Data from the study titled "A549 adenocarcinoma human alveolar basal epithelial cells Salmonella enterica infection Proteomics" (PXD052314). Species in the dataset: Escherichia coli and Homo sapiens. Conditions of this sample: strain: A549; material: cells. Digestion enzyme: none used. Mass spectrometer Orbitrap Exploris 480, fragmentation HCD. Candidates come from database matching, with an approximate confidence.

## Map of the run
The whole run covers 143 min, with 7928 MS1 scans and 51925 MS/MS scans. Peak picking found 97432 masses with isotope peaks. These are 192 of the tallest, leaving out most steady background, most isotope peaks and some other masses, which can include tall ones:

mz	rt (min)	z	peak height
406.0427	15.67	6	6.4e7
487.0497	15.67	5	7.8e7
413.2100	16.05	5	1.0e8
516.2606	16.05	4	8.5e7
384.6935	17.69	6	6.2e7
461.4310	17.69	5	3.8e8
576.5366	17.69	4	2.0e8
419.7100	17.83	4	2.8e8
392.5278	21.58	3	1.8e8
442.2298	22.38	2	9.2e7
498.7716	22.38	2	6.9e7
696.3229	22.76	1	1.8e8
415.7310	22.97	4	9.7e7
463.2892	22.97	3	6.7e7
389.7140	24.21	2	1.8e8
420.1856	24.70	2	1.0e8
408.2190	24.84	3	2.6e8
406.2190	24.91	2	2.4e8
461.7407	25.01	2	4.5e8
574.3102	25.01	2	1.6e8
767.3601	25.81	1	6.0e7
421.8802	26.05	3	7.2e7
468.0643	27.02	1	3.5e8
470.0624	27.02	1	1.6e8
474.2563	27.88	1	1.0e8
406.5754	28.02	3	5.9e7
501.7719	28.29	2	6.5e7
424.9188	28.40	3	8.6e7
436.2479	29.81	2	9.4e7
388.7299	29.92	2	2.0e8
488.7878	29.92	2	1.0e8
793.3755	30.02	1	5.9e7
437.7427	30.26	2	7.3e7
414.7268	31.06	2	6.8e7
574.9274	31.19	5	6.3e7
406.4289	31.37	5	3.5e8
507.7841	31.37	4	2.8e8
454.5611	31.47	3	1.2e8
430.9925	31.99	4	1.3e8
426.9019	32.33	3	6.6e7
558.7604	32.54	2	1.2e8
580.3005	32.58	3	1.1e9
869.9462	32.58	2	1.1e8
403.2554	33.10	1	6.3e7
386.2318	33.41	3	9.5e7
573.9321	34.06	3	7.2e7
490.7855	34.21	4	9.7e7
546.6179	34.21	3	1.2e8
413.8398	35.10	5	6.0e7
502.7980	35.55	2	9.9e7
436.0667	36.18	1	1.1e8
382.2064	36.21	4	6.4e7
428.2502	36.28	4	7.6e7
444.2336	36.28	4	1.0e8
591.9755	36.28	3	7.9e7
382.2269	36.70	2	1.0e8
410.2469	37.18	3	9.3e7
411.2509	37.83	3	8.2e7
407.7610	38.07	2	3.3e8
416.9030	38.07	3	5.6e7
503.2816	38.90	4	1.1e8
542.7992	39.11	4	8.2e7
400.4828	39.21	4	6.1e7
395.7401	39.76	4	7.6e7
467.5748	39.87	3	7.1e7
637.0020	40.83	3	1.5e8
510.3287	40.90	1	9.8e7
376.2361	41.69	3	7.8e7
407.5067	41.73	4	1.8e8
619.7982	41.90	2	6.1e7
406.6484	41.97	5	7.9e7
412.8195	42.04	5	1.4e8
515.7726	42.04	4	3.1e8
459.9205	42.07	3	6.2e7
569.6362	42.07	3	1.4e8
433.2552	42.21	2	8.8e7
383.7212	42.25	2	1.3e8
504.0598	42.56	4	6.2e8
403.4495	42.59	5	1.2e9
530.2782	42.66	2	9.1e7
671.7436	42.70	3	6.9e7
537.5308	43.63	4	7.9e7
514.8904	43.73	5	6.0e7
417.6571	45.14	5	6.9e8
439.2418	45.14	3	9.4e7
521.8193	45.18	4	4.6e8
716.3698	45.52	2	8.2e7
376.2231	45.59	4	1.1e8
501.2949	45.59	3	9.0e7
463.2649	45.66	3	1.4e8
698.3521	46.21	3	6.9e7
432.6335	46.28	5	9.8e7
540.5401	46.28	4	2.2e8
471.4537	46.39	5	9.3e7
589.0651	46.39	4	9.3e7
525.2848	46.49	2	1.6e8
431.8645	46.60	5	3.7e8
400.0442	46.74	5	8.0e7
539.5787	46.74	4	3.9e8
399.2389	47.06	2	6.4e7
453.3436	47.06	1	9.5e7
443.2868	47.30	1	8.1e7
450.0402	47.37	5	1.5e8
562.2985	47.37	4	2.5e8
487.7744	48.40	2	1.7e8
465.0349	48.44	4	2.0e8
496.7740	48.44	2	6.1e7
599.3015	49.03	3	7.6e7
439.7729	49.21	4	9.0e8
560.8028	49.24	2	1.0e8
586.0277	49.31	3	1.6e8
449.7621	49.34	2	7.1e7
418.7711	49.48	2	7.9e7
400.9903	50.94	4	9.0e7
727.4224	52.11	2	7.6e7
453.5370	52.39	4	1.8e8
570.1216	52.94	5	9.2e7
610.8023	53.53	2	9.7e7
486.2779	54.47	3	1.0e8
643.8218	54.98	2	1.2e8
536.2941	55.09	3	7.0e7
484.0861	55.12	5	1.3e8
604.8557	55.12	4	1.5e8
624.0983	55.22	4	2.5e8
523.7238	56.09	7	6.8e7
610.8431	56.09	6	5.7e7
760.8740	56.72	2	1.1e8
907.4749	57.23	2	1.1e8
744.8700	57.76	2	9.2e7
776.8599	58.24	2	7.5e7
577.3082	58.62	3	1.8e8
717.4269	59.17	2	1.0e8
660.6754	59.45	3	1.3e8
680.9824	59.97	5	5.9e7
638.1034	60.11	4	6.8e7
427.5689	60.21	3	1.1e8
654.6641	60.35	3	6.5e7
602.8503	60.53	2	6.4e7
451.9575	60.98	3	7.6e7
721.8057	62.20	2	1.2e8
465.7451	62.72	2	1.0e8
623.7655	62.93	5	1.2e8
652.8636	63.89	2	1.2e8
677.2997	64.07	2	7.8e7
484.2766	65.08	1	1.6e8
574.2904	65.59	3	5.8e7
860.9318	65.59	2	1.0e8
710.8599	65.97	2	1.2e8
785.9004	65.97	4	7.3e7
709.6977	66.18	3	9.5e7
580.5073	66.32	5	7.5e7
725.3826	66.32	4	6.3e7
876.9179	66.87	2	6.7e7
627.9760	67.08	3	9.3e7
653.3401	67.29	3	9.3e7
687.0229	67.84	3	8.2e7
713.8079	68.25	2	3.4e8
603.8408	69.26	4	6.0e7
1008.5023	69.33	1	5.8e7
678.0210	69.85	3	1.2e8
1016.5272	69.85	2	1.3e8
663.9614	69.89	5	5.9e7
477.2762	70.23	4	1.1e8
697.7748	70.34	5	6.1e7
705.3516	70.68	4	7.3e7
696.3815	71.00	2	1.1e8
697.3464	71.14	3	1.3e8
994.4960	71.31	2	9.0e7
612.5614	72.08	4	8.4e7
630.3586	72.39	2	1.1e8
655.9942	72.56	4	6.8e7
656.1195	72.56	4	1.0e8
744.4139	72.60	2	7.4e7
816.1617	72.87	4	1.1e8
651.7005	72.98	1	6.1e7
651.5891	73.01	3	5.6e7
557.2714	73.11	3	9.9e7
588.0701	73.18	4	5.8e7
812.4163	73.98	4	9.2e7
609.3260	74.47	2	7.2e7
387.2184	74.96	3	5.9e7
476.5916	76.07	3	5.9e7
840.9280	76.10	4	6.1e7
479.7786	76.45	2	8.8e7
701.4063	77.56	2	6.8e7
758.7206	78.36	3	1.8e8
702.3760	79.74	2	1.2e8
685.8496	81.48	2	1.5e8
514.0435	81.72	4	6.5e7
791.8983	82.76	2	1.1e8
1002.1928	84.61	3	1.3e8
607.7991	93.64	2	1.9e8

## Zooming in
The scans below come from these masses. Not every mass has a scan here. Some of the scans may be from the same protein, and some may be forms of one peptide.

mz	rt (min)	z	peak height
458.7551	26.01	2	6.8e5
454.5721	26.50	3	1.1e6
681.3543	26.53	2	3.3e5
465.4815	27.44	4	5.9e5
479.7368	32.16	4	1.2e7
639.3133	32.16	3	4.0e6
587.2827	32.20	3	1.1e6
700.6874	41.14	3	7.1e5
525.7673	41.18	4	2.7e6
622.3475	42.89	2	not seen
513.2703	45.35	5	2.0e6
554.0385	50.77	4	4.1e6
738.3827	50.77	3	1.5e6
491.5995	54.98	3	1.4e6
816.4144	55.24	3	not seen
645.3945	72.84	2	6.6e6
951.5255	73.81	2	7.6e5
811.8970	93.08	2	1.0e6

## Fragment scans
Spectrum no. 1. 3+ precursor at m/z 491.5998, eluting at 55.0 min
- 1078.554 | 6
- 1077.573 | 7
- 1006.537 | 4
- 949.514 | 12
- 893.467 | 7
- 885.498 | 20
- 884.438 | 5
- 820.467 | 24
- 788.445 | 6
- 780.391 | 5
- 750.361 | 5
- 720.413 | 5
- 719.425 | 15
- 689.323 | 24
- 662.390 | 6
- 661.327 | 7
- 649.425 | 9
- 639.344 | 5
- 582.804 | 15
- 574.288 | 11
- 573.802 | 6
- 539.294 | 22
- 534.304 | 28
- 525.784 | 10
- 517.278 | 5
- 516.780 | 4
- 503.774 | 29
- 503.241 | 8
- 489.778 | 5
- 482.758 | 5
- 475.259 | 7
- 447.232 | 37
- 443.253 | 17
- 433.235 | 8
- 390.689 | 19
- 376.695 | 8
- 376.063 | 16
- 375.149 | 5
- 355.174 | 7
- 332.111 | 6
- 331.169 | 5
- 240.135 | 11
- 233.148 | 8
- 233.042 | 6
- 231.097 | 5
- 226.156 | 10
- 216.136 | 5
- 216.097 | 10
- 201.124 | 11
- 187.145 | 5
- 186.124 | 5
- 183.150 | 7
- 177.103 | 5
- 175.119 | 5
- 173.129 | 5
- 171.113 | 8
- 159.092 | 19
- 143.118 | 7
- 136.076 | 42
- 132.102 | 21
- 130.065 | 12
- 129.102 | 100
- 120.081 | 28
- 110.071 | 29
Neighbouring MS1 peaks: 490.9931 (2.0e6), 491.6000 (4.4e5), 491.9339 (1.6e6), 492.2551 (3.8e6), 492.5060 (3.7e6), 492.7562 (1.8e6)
Marked peaks: {"H immonium": 110.071, "y1": 132.102, "Y immonium": 136.076, "y2": 233.148, "b6^2": 355.174, "b7^2": 390.689, "b8^2": 447.232, "b9^2": 503.774, "b10^2": 539.294, "b8": 893.467, "b9": 1006.537, "b10": 1077.573}
Rank 1: GQTREHALLAYTL 0.99
Protein: Elongation factor 1-alpha 1 (EEF1A1, P68104) (or a close relative)

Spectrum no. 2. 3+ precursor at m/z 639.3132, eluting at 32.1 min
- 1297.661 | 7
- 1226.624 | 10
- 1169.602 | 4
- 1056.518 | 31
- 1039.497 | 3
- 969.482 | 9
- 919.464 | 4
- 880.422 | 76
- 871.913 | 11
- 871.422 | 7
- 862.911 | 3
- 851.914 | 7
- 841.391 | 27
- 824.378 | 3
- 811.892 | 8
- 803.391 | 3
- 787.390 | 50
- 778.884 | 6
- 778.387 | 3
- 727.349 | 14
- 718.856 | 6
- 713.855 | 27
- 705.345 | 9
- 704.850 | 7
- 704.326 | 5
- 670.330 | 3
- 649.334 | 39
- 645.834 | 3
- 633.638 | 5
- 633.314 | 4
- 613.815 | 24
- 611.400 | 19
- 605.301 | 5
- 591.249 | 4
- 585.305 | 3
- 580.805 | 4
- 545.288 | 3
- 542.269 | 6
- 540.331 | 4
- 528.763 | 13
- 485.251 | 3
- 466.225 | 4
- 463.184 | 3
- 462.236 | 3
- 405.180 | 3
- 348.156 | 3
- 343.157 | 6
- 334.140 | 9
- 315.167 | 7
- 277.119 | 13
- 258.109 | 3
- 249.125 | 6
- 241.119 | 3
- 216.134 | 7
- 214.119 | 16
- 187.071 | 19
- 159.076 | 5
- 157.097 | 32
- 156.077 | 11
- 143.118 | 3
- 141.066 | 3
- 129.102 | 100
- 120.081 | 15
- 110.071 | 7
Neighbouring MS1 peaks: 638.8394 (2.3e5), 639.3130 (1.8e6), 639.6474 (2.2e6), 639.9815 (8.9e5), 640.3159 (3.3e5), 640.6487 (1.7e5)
Marked peaks: {"H immonium": 110.071, "F immonium": 120.081, "a2": 129.102, "y1": 156.077, "b2": 157.097, "internal GE-CO": 159.076, "internal GE": 187.071, "b3": 214.119, "internal SK": 216.134, "internal EF-CO": 249.125, "internal EAG": 258.109, "internal EF": 277.119, "a4": 315.167, "internal GEF": 334.140, "b4": 343.157, "internal FEA": 348.156, "internal FEAG": 405.180, "internal GEFE": 463.184, "y8^2": 485.251, "y9^2": 528.763, "y4": 542.269, "y10^2": 585.305, "y11-NH3^2": 605.301, "y11^2": 613.815, "p-H2O^3": 633.314, "p-NH3^3": 633.638, "y12^2": 649.334, "y5": 670.330, "y13-H2O^2": 704.850, "y13-NH3^2": 705.345, "y13^2": 713.855, "y6": 727.349, "y14-H2O^2": 778.387, "y14-NH3^2": 778.884, "y14^2": 787.390, "y7": 841.391, "y15^2": 851.914, "y16-H2O^2": 871.422, "y16^2": 880.422, "y8": 969.482, "y9-NH3": 1039.497, "y9": 1056.518, "y10": 1169.602, "y11": 1226.624, "y12": 1297.661}
Rank 1: GVGEFEAGISKNGQTREH 0.99
Protein: Elongation factor 1-alpha 1 (EEF1A1, P68104) (or a close relative)

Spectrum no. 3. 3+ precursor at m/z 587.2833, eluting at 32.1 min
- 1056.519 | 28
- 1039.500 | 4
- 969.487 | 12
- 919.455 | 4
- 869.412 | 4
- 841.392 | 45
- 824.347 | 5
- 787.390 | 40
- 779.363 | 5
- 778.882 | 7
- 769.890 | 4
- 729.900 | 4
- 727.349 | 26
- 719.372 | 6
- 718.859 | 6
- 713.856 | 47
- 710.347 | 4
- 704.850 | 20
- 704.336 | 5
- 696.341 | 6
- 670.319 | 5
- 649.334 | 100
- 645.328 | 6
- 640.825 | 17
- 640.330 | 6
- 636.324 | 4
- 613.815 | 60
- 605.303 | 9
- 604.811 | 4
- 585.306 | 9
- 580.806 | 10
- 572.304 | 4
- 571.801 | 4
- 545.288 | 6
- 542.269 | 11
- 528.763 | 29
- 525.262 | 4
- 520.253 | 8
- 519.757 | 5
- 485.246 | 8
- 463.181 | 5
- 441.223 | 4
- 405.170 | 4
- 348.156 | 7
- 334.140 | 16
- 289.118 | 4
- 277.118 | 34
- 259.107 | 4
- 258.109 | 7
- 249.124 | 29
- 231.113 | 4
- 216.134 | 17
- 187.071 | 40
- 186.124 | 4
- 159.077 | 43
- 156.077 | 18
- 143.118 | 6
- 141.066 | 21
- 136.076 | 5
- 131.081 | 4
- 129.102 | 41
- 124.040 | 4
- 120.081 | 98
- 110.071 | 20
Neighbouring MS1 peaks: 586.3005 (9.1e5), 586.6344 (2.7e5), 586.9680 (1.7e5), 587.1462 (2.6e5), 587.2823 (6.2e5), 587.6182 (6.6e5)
Relative to scan 2, this peptide measures about 156.09 Da lighter. Recurring here: that scan's y8^2, y9, y9^2, y10^2, y11^2, y12^2, y13^2 and y14^2. Moved by the same mass: that scan's b4 to 187.071 (b2 here).
Marked peaks: {"H immonium": 110.071, "F immonium": 120.081, "y1": 156.077, "a2": 159.077, "b2": 187.071, "internal SK": 216.134, "internal EF-CO": 249.124, "internal EAG": 258.109, "internal EF-H2O": 259.107, "internal EF": 277.118, "b3": 334.140, "internal FEA": 348.156, "y3": 441.223, "b4": 463.181, "y8^2": 485.246, "y9-H2O^2": 519.757, "y9-NH3^2": 520.253, "y14^3": 525.262, "y9^2": 528.763, "y4": 542.269, "y10^2": 585.306, "y11-H2O^2": 604.811, "y11-NH3^2": 605.303, "y11^2": 613.815, "y12-H2O^2": 640.330, "y12-NH3^2": 640.825, "y12^2": 649.334, "y13-H2O^2": 704.850, "y13^2": 713.856, "y6": 727.349, "y14-NH3^2": 778.882, "y14^2": 787.390, "y7": 841.392, "b9": 919.455, "y8": 969.487, "y9-NH3": 1039.500, "y9": 1056.519}
Rank 1: GEFEAGISKNGQTREH 0.99
Protein: Elongation factor 1-alpha 1 (EEF1A1, P68104) (or a close relative)

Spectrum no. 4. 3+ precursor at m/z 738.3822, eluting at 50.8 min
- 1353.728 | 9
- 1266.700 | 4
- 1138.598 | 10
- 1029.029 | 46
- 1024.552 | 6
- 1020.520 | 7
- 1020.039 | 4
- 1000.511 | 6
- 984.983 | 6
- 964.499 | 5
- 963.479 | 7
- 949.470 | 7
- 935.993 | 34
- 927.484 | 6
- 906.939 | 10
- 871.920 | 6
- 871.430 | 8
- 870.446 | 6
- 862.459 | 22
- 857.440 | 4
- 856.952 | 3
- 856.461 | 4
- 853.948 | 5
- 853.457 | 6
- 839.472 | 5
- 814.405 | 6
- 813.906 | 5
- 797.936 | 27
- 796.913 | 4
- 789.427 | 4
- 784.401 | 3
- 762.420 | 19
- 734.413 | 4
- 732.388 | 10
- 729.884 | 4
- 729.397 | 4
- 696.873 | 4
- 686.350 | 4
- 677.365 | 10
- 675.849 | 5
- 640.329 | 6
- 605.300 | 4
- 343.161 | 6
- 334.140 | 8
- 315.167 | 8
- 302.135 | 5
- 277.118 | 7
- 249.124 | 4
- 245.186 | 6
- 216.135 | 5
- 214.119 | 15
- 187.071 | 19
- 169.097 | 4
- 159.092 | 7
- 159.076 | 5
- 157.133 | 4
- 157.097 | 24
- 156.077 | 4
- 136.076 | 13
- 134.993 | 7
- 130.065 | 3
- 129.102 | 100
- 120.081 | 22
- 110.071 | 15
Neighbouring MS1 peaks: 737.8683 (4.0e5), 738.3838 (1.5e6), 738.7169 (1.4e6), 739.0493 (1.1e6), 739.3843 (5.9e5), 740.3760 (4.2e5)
Compared with scan 2, the neutral mass is about 297.21 Da heavier. Shared peaks include scan 2's b2, b3 and b4. Moved by the same mass: scan 2's y4 to 839.472 (y7 here), y6 to 1024.552 (y9 here), y7 to 1138.598 (y10 here), y8 to 1266.700 (y11 here), y9 to 1353.728 (y12 here).
Marked peaks: {"H immonium": 110.071, "F immonium": 120.081, "a2": 129.102, "b2": 157.097, "internal GE-CO": 159.076, "internal GE": 187.071, "b3": 214.119, "internal SK": 216.135, "y2": 245.186, "internal EF-CO": 249.124, "internal EF": 277.118, "a4": 315.167, "internal GEF": 334.140, "b4": 343.161, "y12^2": 677.365, "y19^3": 686.350, "p-H2O^3": 732.388, "y14^2": 762.420, "y15-NH3^2": 789.427, "y15^2": 797.936, "y7": 839.472, "y16-H2O^2": 853.457, "y16-NH3^2": 853.948, "y16^2": 862.459, "b17-H2O^2": 871.920, "y17-NH3^2": 927.484, "y17^2": 935.993, "b18^2": 949.470, "b19^2": 984.983, "y18^2": 1000.511, "y19-NH3^2": 1020.520, "y9": 1024.552, "y19^2": 1029.029, "y10": 1138.598, "y11": 1266.700, "y12": 1353.728}
Rank 1: GVGEFEAGISKNGQTREHALL 0.99
Protein: Elongation factor 1-alpha 1 (EEF1A1, P68104) (or a close relative)

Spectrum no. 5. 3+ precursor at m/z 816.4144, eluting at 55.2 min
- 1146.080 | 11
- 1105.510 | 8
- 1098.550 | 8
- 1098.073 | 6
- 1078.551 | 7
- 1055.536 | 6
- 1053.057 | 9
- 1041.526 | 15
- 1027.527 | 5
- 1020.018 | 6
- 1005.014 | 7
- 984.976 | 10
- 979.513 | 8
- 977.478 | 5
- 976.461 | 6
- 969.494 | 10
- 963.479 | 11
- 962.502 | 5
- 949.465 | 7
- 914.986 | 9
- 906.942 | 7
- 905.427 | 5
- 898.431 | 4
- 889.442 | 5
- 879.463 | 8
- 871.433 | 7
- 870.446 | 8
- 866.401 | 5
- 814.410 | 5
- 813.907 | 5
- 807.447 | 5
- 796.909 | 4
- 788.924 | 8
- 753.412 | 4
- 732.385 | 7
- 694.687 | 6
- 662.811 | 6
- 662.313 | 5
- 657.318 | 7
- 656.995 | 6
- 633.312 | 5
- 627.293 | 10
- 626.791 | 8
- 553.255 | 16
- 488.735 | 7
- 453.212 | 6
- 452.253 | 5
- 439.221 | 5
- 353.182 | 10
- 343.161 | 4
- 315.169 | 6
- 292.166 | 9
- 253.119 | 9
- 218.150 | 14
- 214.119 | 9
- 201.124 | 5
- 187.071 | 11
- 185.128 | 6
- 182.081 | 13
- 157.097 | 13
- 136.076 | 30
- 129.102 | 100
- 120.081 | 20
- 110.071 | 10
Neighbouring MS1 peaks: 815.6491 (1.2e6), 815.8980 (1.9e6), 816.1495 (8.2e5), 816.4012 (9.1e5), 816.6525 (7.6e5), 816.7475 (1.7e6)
Relative to scan 4, the neutral mass is about 234.10 Da heavier. The peaks in common include that scan's b2, b3, b4, b18^2 and b19^2. Moved by the same mass, divided by the ion's charge: scan 4's y14^2 to 879.463 (y16^2 here), y15^2 to 914.986 (y17^2 here), y16^2 to 979.513 (y18^2 here), y17^2 to 1053.057 (y19^2 here), y19^2 to 1146.080 (y21^2 here).
Marked peaks: {"H immonium": 110.071, "F immonium": 120.081, "a2": 129.102, "Y immonium": 136.076, "b2": 157.097, "y1": 182.081, "internal AL": 185.128, "internal GE": 187.071, "internal IS": 201.124, "b3": 214.119, "y2": 253.119, "a4": 315.169, "b4": 343.161, "y16-H2O^2": 870.446, "y16^2": 879.463, "y17^2": 914.986, "b18^2": 949.465, "b19-NH3^2": 976.461, "y18^2": 979.513, "b19^2": 984.976, "b20^2": 1041.526, "y19^2": 1053.057, "b21^2": 1098.073, "y21^2": 1146.080}
Rank 1: GVGEFEAGISKNGQTREHALLAY 0.99
Protein: Elongation factor 1-alpha 1 (EEF1A1, P68104) (or a close relative)

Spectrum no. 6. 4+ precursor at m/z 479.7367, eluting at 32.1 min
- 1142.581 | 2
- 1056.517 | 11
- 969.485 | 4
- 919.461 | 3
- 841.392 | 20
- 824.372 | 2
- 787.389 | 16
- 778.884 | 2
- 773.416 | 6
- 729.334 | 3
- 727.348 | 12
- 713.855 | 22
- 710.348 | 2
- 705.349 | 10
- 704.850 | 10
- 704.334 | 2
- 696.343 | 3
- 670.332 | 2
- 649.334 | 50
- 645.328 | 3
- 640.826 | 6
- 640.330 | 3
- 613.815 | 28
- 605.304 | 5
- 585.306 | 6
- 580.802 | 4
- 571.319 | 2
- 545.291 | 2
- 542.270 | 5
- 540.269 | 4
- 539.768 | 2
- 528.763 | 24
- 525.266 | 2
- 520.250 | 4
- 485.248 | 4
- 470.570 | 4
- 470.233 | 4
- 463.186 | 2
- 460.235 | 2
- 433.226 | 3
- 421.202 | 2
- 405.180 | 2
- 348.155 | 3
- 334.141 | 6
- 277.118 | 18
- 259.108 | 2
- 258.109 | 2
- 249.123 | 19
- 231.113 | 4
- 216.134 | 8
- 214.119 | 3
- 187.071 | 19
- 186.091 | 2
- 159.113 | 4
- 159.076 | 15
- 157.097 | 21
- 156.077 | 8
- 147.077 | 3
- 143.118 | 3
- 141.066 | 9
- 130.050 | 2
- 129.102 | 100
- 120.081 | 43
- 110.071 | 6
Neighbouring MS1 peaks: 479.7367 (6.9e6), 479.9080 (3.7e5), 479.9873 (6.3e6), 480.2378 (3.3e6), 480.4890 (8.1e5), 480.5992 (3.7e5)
The same neutral mass as scan 2, in a different charge state and at about the same time. Recurring here: scan 2's y8^2, y9, y9^2, y10^2, y11^2, y12^2, y13^2 and y14^2.
Marked peaks: {"H immonium": 110.071, "F immonium": 120.081, "a2": 129.102, "y1": 156.077, "b2": 157.097, "internal GE-CO": 159.076, "internal GE": 187.071, "b3": 214.119, "internal SK": 216.134, "internal EF-CO": 249.123, "internal EAG": 258.109, "internal EF-H2O": 259.108, "internal EF": 277.118, "internal GEF": 334.141, "internal FEA": 348.155, "internal FEAG": 405.180, "y7^2": 421.202, "y12^3": 433.226, "y8^2": 485.248, "y9-NH3^2": 520.250, "y14^3": 525.266, "y9^2": 528.763, "y4": 542.270, "y10^2": 585.306, "y11-NH3^2": 605.304, "y11^2": 613.815, "y12-H2O^2": 640.330, "y12-NH3^2": 640.826, "y12^2": 649.334, "y5": 670.332, "y13-H2O^2": 704.850, "y13-H2O^2 iso1": 705.349, "y13^2": 713.855, "y6": 727.348, "y14^2": 787.389, "y7-NH3": 824.372, "y7": 841.392, "y8": 969.485, "y9": 1056.517}
Rank 1: GVGEFEAGISKNGQTREH 0.99
Protein: Elongation factor 1-alpha 1 (EEF1A1, P68104) (or a close relative)

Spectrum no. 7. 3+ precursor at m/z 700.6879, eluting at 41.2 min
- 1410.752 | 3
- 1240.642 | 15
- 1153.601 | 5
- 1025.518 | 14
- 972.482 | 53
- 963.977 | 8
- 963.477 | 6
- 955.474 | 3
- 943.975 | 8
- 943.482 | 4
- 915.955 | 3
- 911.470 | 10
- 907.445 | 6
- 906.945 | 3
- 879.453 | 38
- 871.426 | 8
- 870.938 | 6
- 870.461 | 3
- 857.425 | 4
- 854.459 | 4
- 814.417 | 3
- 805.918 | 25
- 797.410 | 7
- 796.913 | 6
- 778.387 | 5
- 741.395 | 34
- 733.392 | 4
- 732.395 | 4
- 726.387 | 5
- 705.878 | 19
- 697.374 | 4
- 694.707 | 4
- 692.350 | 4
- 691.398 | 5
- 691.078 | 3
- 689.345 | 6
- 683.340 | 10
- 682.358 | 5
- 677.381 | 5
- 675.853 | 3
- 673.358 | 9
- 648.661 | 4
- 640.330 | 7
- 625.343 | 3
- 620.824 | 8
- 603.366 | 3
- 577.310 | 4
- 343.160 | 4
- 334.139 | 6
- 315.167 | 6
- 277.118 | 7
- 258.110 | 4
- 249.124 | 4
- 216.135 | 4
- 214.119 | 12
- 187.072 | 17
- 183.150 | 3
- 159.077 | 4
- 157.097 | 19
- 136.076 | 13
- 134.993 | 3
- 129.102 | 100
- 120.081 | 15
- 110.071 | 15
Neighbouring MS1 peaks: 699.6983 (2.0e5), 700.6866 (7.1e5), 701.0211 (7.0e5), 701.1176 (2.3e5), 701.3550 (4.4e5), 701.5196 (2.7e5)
Compared with scan 4, this peptide measures about 113.08 Da lighter. The peaks in common include that scan's b2, b3 and b4. Moved by the same mass: scan 4's y7 to 726.387 (y6 here), y9 to 911.470 (y8 here), y10 to 1025.518 (y9 here), y11 to 1153.601 (y10 here), y12 to 1240.642 (y11 here).
Marked peaks: {"H immonium": 110.071, "F immonium": 120.081, "a2": 129.102, "b2": 157.097, "internal GE-CO": 159.077, "internal GE": 187.072, "b3": 214.119, "internal SK": 216.135, "internal EF-CO": 249.124, "internal EAG": 258.110, "internal EF": 277.118, "a4": 315.167, "internal GEF": 334.139, "b4": 343.160, "y10^2": 577.310, "y11^2": 620.824, "y5": 625.343, "y18^3": 648.661, "y13^2": 705.878, "y6": 726.387, "y14-H2O^2": 732.395, "y14^2": 741.395, "y15-H2O^2": 796.913, "y15-NH3^2": 797.410, "y15^2": 805.918, "y16-NH3^2": 870.938, "y16^2": 879.453, "y8": 911.470, "y17^2": 943.975, "y18-H2O^2": 963.477, "y18-NH3^2": 963.977, "y18^2": 972.482, "y9": 1025.518, "y10": 1153.601, "y11": 1240.642, "y13": 1410.752}
Rank 1: GVGEFEAGISKNGQTREHAL 0.99
Protein: Elongation factor 1-alpha 1 (EEF1A1, P68104) (or a close relative)

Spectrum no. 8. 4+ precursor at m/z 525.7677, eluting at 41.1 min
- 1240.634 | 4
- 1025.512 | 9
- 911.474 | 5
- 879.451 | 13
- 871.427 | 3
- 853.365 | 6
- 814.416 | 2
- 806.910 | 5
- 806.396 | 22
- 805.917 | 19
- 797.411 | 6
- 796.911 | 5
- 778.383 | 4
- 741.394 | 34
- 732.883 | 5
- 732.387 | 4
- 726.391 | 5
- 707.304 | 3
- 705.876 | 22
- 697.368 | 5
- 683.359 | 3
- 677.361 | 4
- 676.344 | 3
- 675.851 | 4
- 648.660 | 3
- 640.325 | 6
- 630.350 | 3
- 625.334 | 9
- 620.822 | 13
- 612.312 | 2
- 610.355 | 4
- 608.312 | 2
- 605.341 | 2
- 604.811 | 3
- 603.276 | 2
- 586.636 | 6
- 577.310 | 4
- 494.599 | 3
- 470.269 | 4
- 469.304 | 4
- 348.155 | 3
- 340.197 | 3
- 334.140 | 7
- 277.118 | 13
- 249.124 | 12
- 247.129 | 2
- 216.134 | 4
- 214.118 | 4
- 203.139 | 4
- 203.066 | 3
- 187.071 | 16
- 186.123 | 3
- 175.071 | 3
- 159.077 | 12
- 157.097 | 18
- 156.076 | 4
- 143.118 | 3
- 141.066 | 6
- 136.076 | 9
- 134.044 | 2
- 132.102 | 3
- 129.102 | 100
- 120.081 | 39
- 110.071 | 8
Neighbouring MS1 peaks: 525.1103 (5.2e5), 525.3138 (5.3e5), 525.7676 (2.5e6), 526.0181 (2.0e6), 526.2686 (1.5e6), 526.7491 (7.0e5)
Same neutral mass as scan 7, at another charge and at about the same time. Shared peaks include scan 7's y10^2, y11, y11^2, y13^2, y14^2, y15^2, y16^2 and y18^3.
Marked peaks: {"H immonium": 110.071, "F immonium": 120.081, "a2": 129.102, "y1": 132.102, "b2": 157.097, "internal GE-CO": 159.077, "a3": 186.123, "internal GE": 187.071, "y2": 203.139, "b3": 214.118, "internal SK": 216.134, "internal EF-CO": 249.124, "internal EF": 277.118, "internal GEF": 334.140, "y3": 340.197, "internal FEA": 348.155, "y14^3": 494.599, "y10^2": 577.310, "y16^3": 586.636, "y5-NH3": 608.312, "y11-NH3^2": 612.312, "y11^2": 620.822, "y18^3": 648.660, "y12^2": 677.361, "y13-NH3^2": 697.368, "y13^2": 705.876, "y6": 726.391, "y14-H2O^2": 732.387, "y14-NH3^2": 732.883, "y14^2": 741.394, "y15-H2O^2": 796.911, "y15-H2O^2 iso1": 797.411, "y15^2": 805.917, "y16^2": 879.451, "y8": 911.474, "y9": 1025.512, "y11": 1240.634}
Rank 1: GVGEFEAGISKNGQTREHAL 0.99
Protein: Elongation factor 1-alpha 1 (EEF1A1, P68104) (or a close relative)

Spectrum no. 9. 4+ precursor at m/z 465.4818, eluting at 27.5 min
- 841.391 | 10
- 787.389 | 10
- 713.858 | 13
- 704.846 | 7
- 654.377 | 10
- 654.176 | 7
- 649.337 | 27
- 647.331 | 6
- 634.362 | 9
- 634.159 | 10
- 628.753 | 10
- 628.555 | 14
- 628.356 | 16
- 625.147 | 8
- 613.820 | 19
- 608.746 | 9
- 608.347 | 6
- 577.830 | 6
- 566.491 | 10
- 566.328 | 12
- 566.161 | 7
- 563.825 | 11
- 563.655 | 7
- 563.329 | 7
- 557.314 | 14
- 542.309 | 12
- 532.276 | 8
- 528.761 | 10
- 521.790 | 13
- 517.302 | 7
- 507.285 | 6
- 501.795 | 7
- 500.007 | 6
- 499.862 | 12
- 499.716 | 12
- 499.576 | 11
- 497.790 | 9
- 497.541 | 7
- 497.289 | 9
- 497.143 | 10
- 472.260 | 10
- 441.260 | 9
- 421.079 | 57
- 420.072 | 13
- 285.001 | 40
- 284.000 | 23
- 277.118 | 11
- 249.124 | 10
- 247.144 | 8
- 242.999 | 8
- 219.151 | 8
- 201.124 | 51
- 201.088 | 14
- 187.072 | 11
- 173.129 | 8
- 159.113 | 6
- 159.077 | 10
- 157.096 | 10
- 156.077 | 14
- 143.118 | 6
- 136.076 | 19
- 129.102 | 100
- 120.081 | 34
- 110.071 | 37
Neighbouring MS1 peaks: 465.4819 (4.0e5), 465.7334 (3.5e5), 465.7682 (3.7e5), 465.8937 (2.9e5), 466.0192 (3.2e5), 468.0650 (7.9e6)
Compared with scan 6, the neutral mass is about 57.02 Da lighter. Recurring here: scan 6's y1, y7, y9^2, y11^2, y12^2, y13^2 and y14^2. Moved by the same mass: that scan's b3 to 157.096 (b2 here).
Marked peaks: {"H immonium": 110.071, "F immonium": 120.081, "a2": 129.102, "y1": 156.077, "b2": 157.096, "y9^2": 528.761, "y11^2": 613.820, "y12^2": 649.337, "y13-H2O^2": 704.846, "y13^2": 713.858, "y14^2": 787.389, "y7": 841.391}
Rank 1: VGEFEAGISKNGQTREH 0.99
Protein: Elongation factor 1-alpha 1 (EEF1A1, P68104) (or a close relative)

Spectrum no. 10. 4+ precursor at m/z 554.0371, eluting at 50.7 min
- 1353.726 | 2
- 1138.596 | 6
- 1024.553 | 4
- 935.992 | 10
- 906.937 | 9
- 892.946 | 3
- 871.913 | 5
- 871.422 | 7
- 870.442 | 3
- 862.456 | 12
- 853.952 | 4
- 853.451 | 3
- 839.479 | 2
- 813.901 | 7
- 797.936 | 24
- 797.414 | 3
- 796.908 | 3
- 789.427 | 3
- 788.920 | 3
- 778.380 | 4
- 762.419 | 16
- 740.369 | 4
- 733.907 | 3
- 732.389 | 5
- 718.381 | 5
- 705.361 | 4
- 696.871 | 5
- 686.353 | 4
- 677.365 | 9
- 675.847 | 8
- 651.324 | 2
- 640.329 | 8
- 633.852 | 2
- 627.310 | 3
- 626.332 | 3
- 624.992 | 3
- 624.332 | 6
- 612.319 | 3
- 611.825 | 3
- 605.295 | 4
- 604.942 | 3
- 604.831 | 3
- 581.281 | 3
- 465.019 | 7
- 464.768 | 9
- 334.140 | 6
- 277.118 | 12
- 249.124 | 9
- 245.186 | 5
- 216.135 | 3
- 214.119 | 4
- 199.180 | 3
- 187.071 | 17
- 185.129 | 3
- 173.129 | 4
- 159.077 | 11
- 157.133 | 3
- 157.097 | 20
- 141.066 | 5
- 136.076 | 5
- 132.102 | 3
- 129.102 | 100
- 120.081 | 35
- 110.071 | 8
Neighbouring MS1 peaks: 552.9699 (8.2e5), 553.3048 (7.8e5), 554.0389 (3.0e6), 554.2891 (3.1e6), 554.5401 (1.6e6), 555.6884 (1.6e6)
Same neutral mass as scan 4, at another charge and at about the same time. Shared peaks include that scan's y10, y12, y12^2, y14^2, y15^2, y16^2, y17^2 and y19^3.
Marked peaks: {"H immonium": 110.071, "F immonium": 120.081, "a2": 129.102, "y1": 132.102, "b2": 157.097, "internal AL-CO": 157.133, "internal GE-CO": 159.077, "internal AL": 185.129, "internal GE": 187.071, "b3": 214.119, "internal SK": 216.135, "y2": 245.186, "internal EF-CO": 249.124, "internal EF": 277.118, "internal GEF": 334.140, "y17^3": 624.332, "y11^2": 633.852, "y12^2": 677.365, "y19^3": 686.353, "y13^2": 733.907, "y14^2": 762.419, "y15-NH3^2": 789.427, "y15^2": 797.936, "y7": 839.479, "y16-H2O^2": 853.451, "y16-NH3^2": 853.952, "y16^2": 862.456, "y17^2": 935.992, "y9": 1024.553, "y10": 1138.596, "y12": 1353.726}
Rank 1: GVGEFEAGISKNGQTREHALL 0.99
Protein: Elongation factor 1-alpha 1 (EEF1A1, P68104) (or a close relative)

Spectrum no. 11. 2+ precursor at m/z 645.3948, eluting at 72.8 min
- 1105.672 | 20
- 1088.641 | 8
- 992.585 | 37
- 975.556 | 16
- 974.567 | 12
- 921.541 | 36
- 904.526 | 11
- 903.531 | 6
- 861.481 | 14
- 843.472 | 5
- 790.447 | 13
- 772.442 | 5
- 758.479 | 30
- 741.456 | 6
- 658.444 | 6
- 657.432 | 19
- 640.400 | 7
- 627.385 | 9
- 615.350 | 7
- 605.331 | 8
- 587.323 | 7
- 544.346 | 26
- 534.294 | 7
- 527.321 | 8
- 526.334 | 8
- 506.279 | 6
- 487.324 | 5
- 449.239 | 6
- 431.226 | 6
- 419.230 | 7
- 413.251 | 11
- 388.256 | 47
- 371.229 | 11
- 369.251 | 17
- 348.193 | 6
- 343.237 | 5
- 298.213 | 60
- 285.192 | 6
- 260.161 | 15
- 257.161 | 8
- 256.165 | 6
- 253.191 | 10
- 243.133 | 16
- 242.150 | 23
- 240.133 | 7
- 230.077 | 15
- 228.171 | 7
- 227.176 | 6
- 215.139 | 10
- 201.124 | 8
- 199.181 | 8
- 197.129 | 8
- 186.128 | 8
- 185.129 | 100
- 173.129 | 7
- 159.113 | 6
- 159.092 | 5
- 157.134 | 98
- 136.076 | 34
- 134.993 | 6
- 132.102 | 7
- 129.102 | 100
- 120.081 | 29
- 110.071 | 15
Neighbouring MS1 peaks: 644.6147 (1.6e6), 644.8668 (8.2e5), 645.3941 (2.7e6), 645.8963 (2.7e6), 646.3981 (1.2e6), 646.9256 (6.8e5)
Marked peaks: {"y1": 132.102, "Y immonium": 136.076, "a2": 157.134, "b2": 185.129, "internal TL-H2O": 197.129, "internal LL-CO": 199.181, "internal TL": 215.139, "internal LL": 227.176, "internal VK": 228.171, "y2-H2O": 242.150, "y2-NH3": 243.133, "internal KQ": 257.161, "y2": 260.161, "internal GVK": 285.192, "b3": 298.213, "internal LAY": 348.193, "b4": 369.251, "y3-NH3": 371.229, "y3": 388.256, "internal GVKQ": 413.251, "internal LAYT": 449.239, "y4": 487.324, "y5-NH3": 527.321, "y5": 544.346, "b6-H2O": 615.350, "y6-NH3": 640.400, "y6": 657.432, "y7-NH3": 741.456, "y7": 758.479, "y8-H2O": 903.531, "y8": 921.541, "y9-H2O": 974.567, "y9-NH3": 975.556, "y9": 992.585, "y10-NH3": 1088.641, "y10": 1105.672}
Rank 1: ALLAYTLGVKQL 0.99
Protein: Elongation factor 1-alpha 1 (EEF1A1, P68104) (or a close relative)

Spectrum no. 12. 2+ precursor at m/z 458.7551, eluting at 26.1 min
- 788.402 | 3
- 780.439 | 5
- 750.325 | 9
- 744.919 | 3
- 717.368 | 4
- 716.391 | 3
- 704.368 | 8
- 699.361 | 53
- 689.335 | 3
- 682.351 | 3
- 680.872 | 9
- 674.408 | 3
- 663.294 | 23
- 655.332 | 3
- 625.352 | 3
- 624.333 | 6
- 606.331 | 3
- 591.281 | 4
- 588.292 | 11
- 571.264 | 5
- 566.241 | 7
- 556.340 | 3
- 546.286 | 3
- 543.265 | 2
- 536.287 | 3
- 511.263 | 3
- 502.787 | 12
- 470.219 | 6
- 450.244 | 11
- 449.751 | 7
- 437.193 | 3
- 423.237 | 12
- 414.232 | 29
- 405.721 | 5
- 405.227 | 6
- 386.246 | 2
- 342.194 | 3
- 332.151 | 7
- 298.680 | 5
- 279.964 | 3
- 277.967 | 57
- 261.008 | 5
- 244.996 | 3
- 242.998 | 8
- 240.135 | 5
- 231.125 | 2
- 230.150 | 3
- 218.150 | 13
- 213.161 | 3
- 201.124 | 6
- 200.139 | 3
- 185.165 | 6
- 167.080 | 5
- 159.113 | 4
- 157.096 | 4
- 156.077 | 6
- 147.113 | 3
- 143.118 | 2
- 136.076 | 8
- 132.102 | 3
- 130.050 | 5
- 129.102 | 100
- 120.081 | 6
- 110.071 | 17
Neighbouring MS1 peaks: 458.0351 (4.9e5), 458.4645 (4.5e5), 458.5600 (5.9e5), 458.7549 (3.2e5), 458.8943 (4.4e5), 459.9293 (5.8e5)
Marked peaks: nothing assigned
Rank 1: none found

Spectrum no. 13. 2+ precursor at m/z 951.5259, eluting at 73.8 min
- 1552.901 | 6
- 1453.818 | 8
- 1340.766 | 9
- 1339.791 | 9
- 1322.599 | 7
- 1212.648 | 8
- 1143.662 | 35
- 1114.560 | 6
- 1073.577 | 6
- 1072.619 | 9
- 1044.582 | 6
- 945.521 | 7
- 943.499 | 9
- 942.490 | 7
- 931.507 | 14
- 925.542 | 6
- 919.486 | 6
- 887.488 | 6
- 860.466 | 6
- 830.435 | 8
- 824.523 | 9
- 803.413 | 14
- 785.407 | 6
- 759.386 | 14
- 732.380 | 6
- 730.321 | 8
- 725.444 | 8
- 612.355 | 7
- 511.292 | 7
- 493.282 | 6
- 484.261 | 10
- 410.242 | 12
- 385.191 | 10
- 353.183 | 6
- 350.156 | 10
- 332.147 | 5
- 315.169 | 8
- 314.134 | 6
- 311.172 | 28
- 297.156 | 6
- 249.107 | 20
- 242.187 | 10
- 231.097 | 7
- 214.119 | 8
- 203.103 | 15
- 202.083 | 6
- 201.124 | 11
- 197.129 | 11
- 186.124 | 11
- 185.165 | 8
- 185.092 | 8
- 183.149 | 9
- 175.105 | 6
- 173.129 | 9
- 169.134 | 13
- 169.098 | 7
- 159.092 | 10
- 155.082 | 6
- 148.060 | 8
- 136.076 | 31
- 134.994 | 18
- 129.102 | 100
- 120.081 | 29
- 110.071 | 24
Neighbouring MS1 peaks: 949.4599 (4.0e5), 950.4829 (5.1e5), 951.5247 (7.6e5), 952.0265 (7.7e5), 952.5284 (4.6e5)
Marked peaks: {"F immonium": 120.081, "y1": 148.060, "a2": 185.165, "y2-H2O": 231.097, "y2": 249.107, "internal NVT-H2O": 297.156, "internal PVN": 311.172, "internal NVT": 315.169, "y3-H2O": 332.147, "y3": 350.156, "internal PGMV": 385.191, "internal PVNV": 410.242, "internal PGMVV": 484.261, "b12-NH3^2": 612.355, "b7": 725.444, "y7": 759.386, "y8": 830.435, "b9": 925.542, "b10": 1072.619, "b11": 1143.662, "b13": 1339.791, "b14": 1453.818, "b15": 1552.901}
Rank 1: VLKPGMVVTFAPVNVTTE 0.99
Protein: Elongation factor 1-alpha 1 (EEF1A1, P68104) (or a close relative)

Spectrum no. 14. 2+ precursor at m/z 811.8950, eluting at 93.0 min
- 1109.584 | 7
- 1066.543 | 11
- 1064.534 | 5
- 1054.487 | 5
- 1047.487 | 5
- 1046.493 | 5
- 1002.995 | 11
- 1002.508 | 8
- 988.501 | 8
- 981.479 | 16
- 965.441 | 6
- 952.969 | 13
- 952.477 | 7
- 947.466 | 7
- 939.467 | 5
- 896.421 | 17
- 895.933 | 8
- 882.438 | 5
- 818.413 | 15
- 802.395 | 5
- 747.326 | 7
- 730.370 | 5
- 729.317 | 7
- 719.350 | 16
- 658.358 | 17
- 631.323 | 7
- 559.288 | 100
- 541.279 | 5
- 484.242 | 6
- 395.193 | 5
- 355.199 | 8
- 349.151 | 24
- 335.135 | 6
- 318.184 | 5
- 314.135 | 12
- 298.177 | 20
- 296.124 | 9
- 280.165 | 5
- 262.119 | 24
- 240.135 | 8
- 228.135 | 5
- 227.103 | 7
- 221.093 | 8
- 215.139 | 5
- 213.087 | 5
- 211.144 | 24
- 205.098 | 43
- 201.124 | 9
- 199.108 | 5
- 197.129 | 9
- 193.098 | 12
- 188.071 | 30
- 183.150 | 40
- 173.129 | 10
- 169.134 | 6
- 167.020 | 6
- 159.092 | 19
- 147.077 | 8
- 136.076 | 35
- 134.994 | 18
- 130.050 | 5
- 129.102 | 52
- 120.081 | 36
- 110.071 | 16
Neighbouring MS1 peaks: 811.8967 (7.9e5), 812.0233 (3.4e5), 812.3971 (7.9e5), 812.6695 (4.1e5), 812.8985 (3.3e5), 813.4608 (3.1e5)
Marked peaks: {"F immonium": 120.081, "Y immonium": 136.076, "W immonium": 159.092, "internal VP-CO": 169.134, "internal TV-CO": 173.129, "internal PI-CO": 183.150, "a2": 193.098, "internal VP": 197.129, "internal TV": 201.124, "y1": 205.098, "internal PI": 211.144, "internal PD": 213.087, "b2": 221.093, "y2": 262.119, "internal PIS-H2O": 280.165, "internal PDT-H2O": 296.124, "internal PIS": 298.177, "internal PDT": 314.135, "internal VAF": 318.184, "b3": 335.135, "y3": 349.151, "internal PISG": 355.199, "internal PDTVA": 484.242, "y5-H2O": 541.279, "y5": 559.288, "y6": 658.358, "b7-H2O": 729.317, "b7": 747.326, "b9": 965.441, "b10-H2O": 1046.493, "b10-NH3": 1047.487}
Rank 1: GYNPDTVAFVPISGW 0.99
Protein: Elongation factor 1-alpha 1 (EEF1A1, P68104) (or a close relative)

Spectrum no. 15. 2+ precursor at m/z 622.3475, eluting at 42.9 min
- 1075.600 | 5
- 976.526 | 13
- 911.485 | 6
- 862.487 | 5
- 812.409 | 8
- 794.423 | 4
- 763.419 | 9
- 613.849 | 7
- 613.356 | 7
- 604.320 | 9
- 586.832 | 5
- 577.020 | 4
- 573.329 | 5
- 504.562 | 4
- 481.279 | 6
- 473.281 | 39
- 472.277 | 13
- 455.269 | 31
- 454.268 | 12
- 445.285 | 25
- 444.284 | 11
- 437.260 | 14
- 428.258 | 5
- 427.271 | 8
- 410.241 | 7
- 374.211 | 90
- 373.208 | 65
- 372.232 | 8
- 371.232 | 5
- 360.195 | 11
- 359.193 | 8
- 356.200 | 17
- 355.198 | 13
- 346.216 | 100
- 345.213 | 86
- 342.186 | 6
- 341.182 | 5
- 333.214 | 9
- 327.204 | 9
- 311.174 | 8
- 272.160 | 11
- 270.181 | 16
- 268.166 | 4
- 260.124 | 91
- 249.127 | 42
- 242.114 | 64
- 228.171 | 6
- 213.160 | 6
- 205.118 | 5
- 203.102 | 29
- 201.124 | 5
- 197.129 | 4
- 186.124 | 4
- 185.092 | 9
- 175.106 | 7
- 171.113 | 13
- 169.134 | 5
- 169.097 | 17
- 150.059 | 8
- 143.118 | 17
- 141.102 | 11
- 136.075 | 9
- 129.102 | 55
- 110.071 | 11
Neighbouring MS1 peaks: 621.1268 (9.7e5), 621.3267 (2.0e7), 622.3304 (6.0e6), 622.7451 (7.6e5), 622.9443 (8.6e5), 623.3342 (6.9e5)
Marked peaks: {"a2": 141.102, "b2": 169.097, "y2": 205.118, "b3": 268.166, "y3": 333.214, "y7-H2O^2": 373.208, "b5": 481.279, "y11^2": 586.832, "y7": 763.419, "b8": 812.409, "y8": 862.487, "b9": 911.485, "y9": 976.526, "y10": 1075.600}
Rank 1: APVNVTTEVKSV 0.90
Protein: Elongation factor 1-alpha 1 (EEF1A1, P68104) (or a close relative)

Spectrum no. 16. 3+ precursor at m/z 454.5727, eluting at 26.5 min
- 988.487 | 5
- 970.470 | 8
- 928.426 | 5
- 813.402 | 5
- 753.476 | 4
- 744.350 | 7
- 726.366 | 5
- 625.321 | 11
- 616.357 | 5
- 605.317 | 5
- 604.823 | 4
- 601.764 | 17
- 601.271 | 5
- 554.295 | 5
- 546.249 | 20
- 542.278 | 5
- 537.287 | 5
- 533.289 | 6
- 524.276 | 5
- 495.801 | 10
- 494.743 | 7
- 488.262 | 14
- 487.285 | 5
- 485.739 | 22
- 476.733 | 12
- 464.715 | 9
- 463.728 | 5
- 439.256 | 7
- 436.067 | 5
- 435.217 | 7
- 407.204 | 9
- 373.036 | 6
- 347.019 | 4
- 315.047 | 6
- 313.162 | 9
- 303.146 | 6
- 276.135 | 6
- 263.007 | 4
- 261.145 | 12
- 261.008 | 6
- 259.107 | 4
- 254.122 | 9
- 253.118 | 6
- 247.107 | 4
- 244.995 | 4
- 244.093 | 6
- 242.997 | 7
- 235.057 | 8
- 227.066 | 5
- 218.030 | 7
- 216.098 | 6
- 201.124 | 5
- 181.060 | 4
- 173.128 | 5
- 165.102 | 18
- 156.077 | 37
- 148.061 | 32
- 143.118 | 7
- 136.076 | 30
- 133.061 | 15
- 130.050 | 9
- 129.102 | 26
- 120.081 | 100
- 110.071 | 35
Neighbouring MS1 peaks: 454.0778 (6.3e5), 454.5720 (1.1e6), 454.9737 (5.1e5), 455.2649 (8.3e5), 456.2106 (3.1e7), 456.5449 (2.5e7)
Marked peaks: {"y1-H2O": 130.050, "y1": 148.061, "y2": 261.145, "b6-NH3^2": 313.162, "b9-H2O^2": 435.217, "b10-H2O^2": 485.739, "b10^2": 494.743, "b11-H2O^2": 542.278, "b10-H2O": 970.470, "b10": 988.487}
Rank 1: RKDGNASGTTLLE 0.90
Protein: Elongation factor 1-alpha 1 (EEF1A1, P68104) (or a close relative)

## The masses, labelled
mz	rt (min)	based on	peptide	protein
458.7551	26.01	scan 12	unassigned	-
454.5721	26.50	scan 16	RKDGNASGTTLLE	EEF1A1 (or a close relative)
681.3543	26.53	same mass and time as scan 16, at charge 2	RKDGNASGTTLLE	EEF1A1 (or a close relative)
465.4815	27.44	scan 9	VGEFEAGISKNGQTREH	EEF1A1 (or a close relative)
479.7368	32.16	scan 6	GVGEFEAGISKNGQTREH	EEF1A1 (or a close relative)
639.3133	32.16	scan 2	GVGEFEAGISKNGQTREH	EEF1A1 (or a close relative)
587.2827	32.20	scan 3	GEFEAGISKNGQTREH	EEF1A1 (or a close relative)
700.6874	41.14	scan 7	GVGEFEAGISKNGQTREHAL	EEF1A1 (or a close relative)
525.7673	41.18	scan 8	GVGEFEAGISKNGQTREHAL	EEF1A1 (or a close relative)
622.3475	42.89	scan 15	APVNVTTEVKSV	EEF1A1 (or a close relative)
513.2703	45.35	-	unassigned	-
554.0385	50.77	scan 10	GVGEFEAGISKNGQTREHALL	EEF1A1 (or a close relative)
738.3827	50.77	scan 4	GVGEFEAGISKNGQTREHALL	EEF1A1 (or a close relative)
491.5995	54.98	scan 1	GQTREHALLAYTL	EEF1A1 (or a close relative)
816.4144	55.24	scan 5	GVGEFEAGISKNGQTREHALLAY	EEF1A1 (or a close relative)
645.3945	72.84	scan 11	ALLAYTLGVKQL	EEF1A1 (or a close relative)
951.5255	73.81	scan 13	VLKPGMVVTFAPVNVTTE	EEF1A1 (or a close relative)
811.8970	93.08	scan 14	GYNPDTVAFVPISGW	EEF1A1 (or a close relative)

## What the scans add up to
- Scans 1, 2, 3, 4, 5, 6, 7, 8, 9, 10, 11, 13, 14, 15 and 16: 12 peptides of Elongation factor 1-alpha 1 (EEF1A1, P68104). These scans cover residues 119-148, 182-196, 218-230 and 271-292 of its 462 residues. Each could also come from a close relative.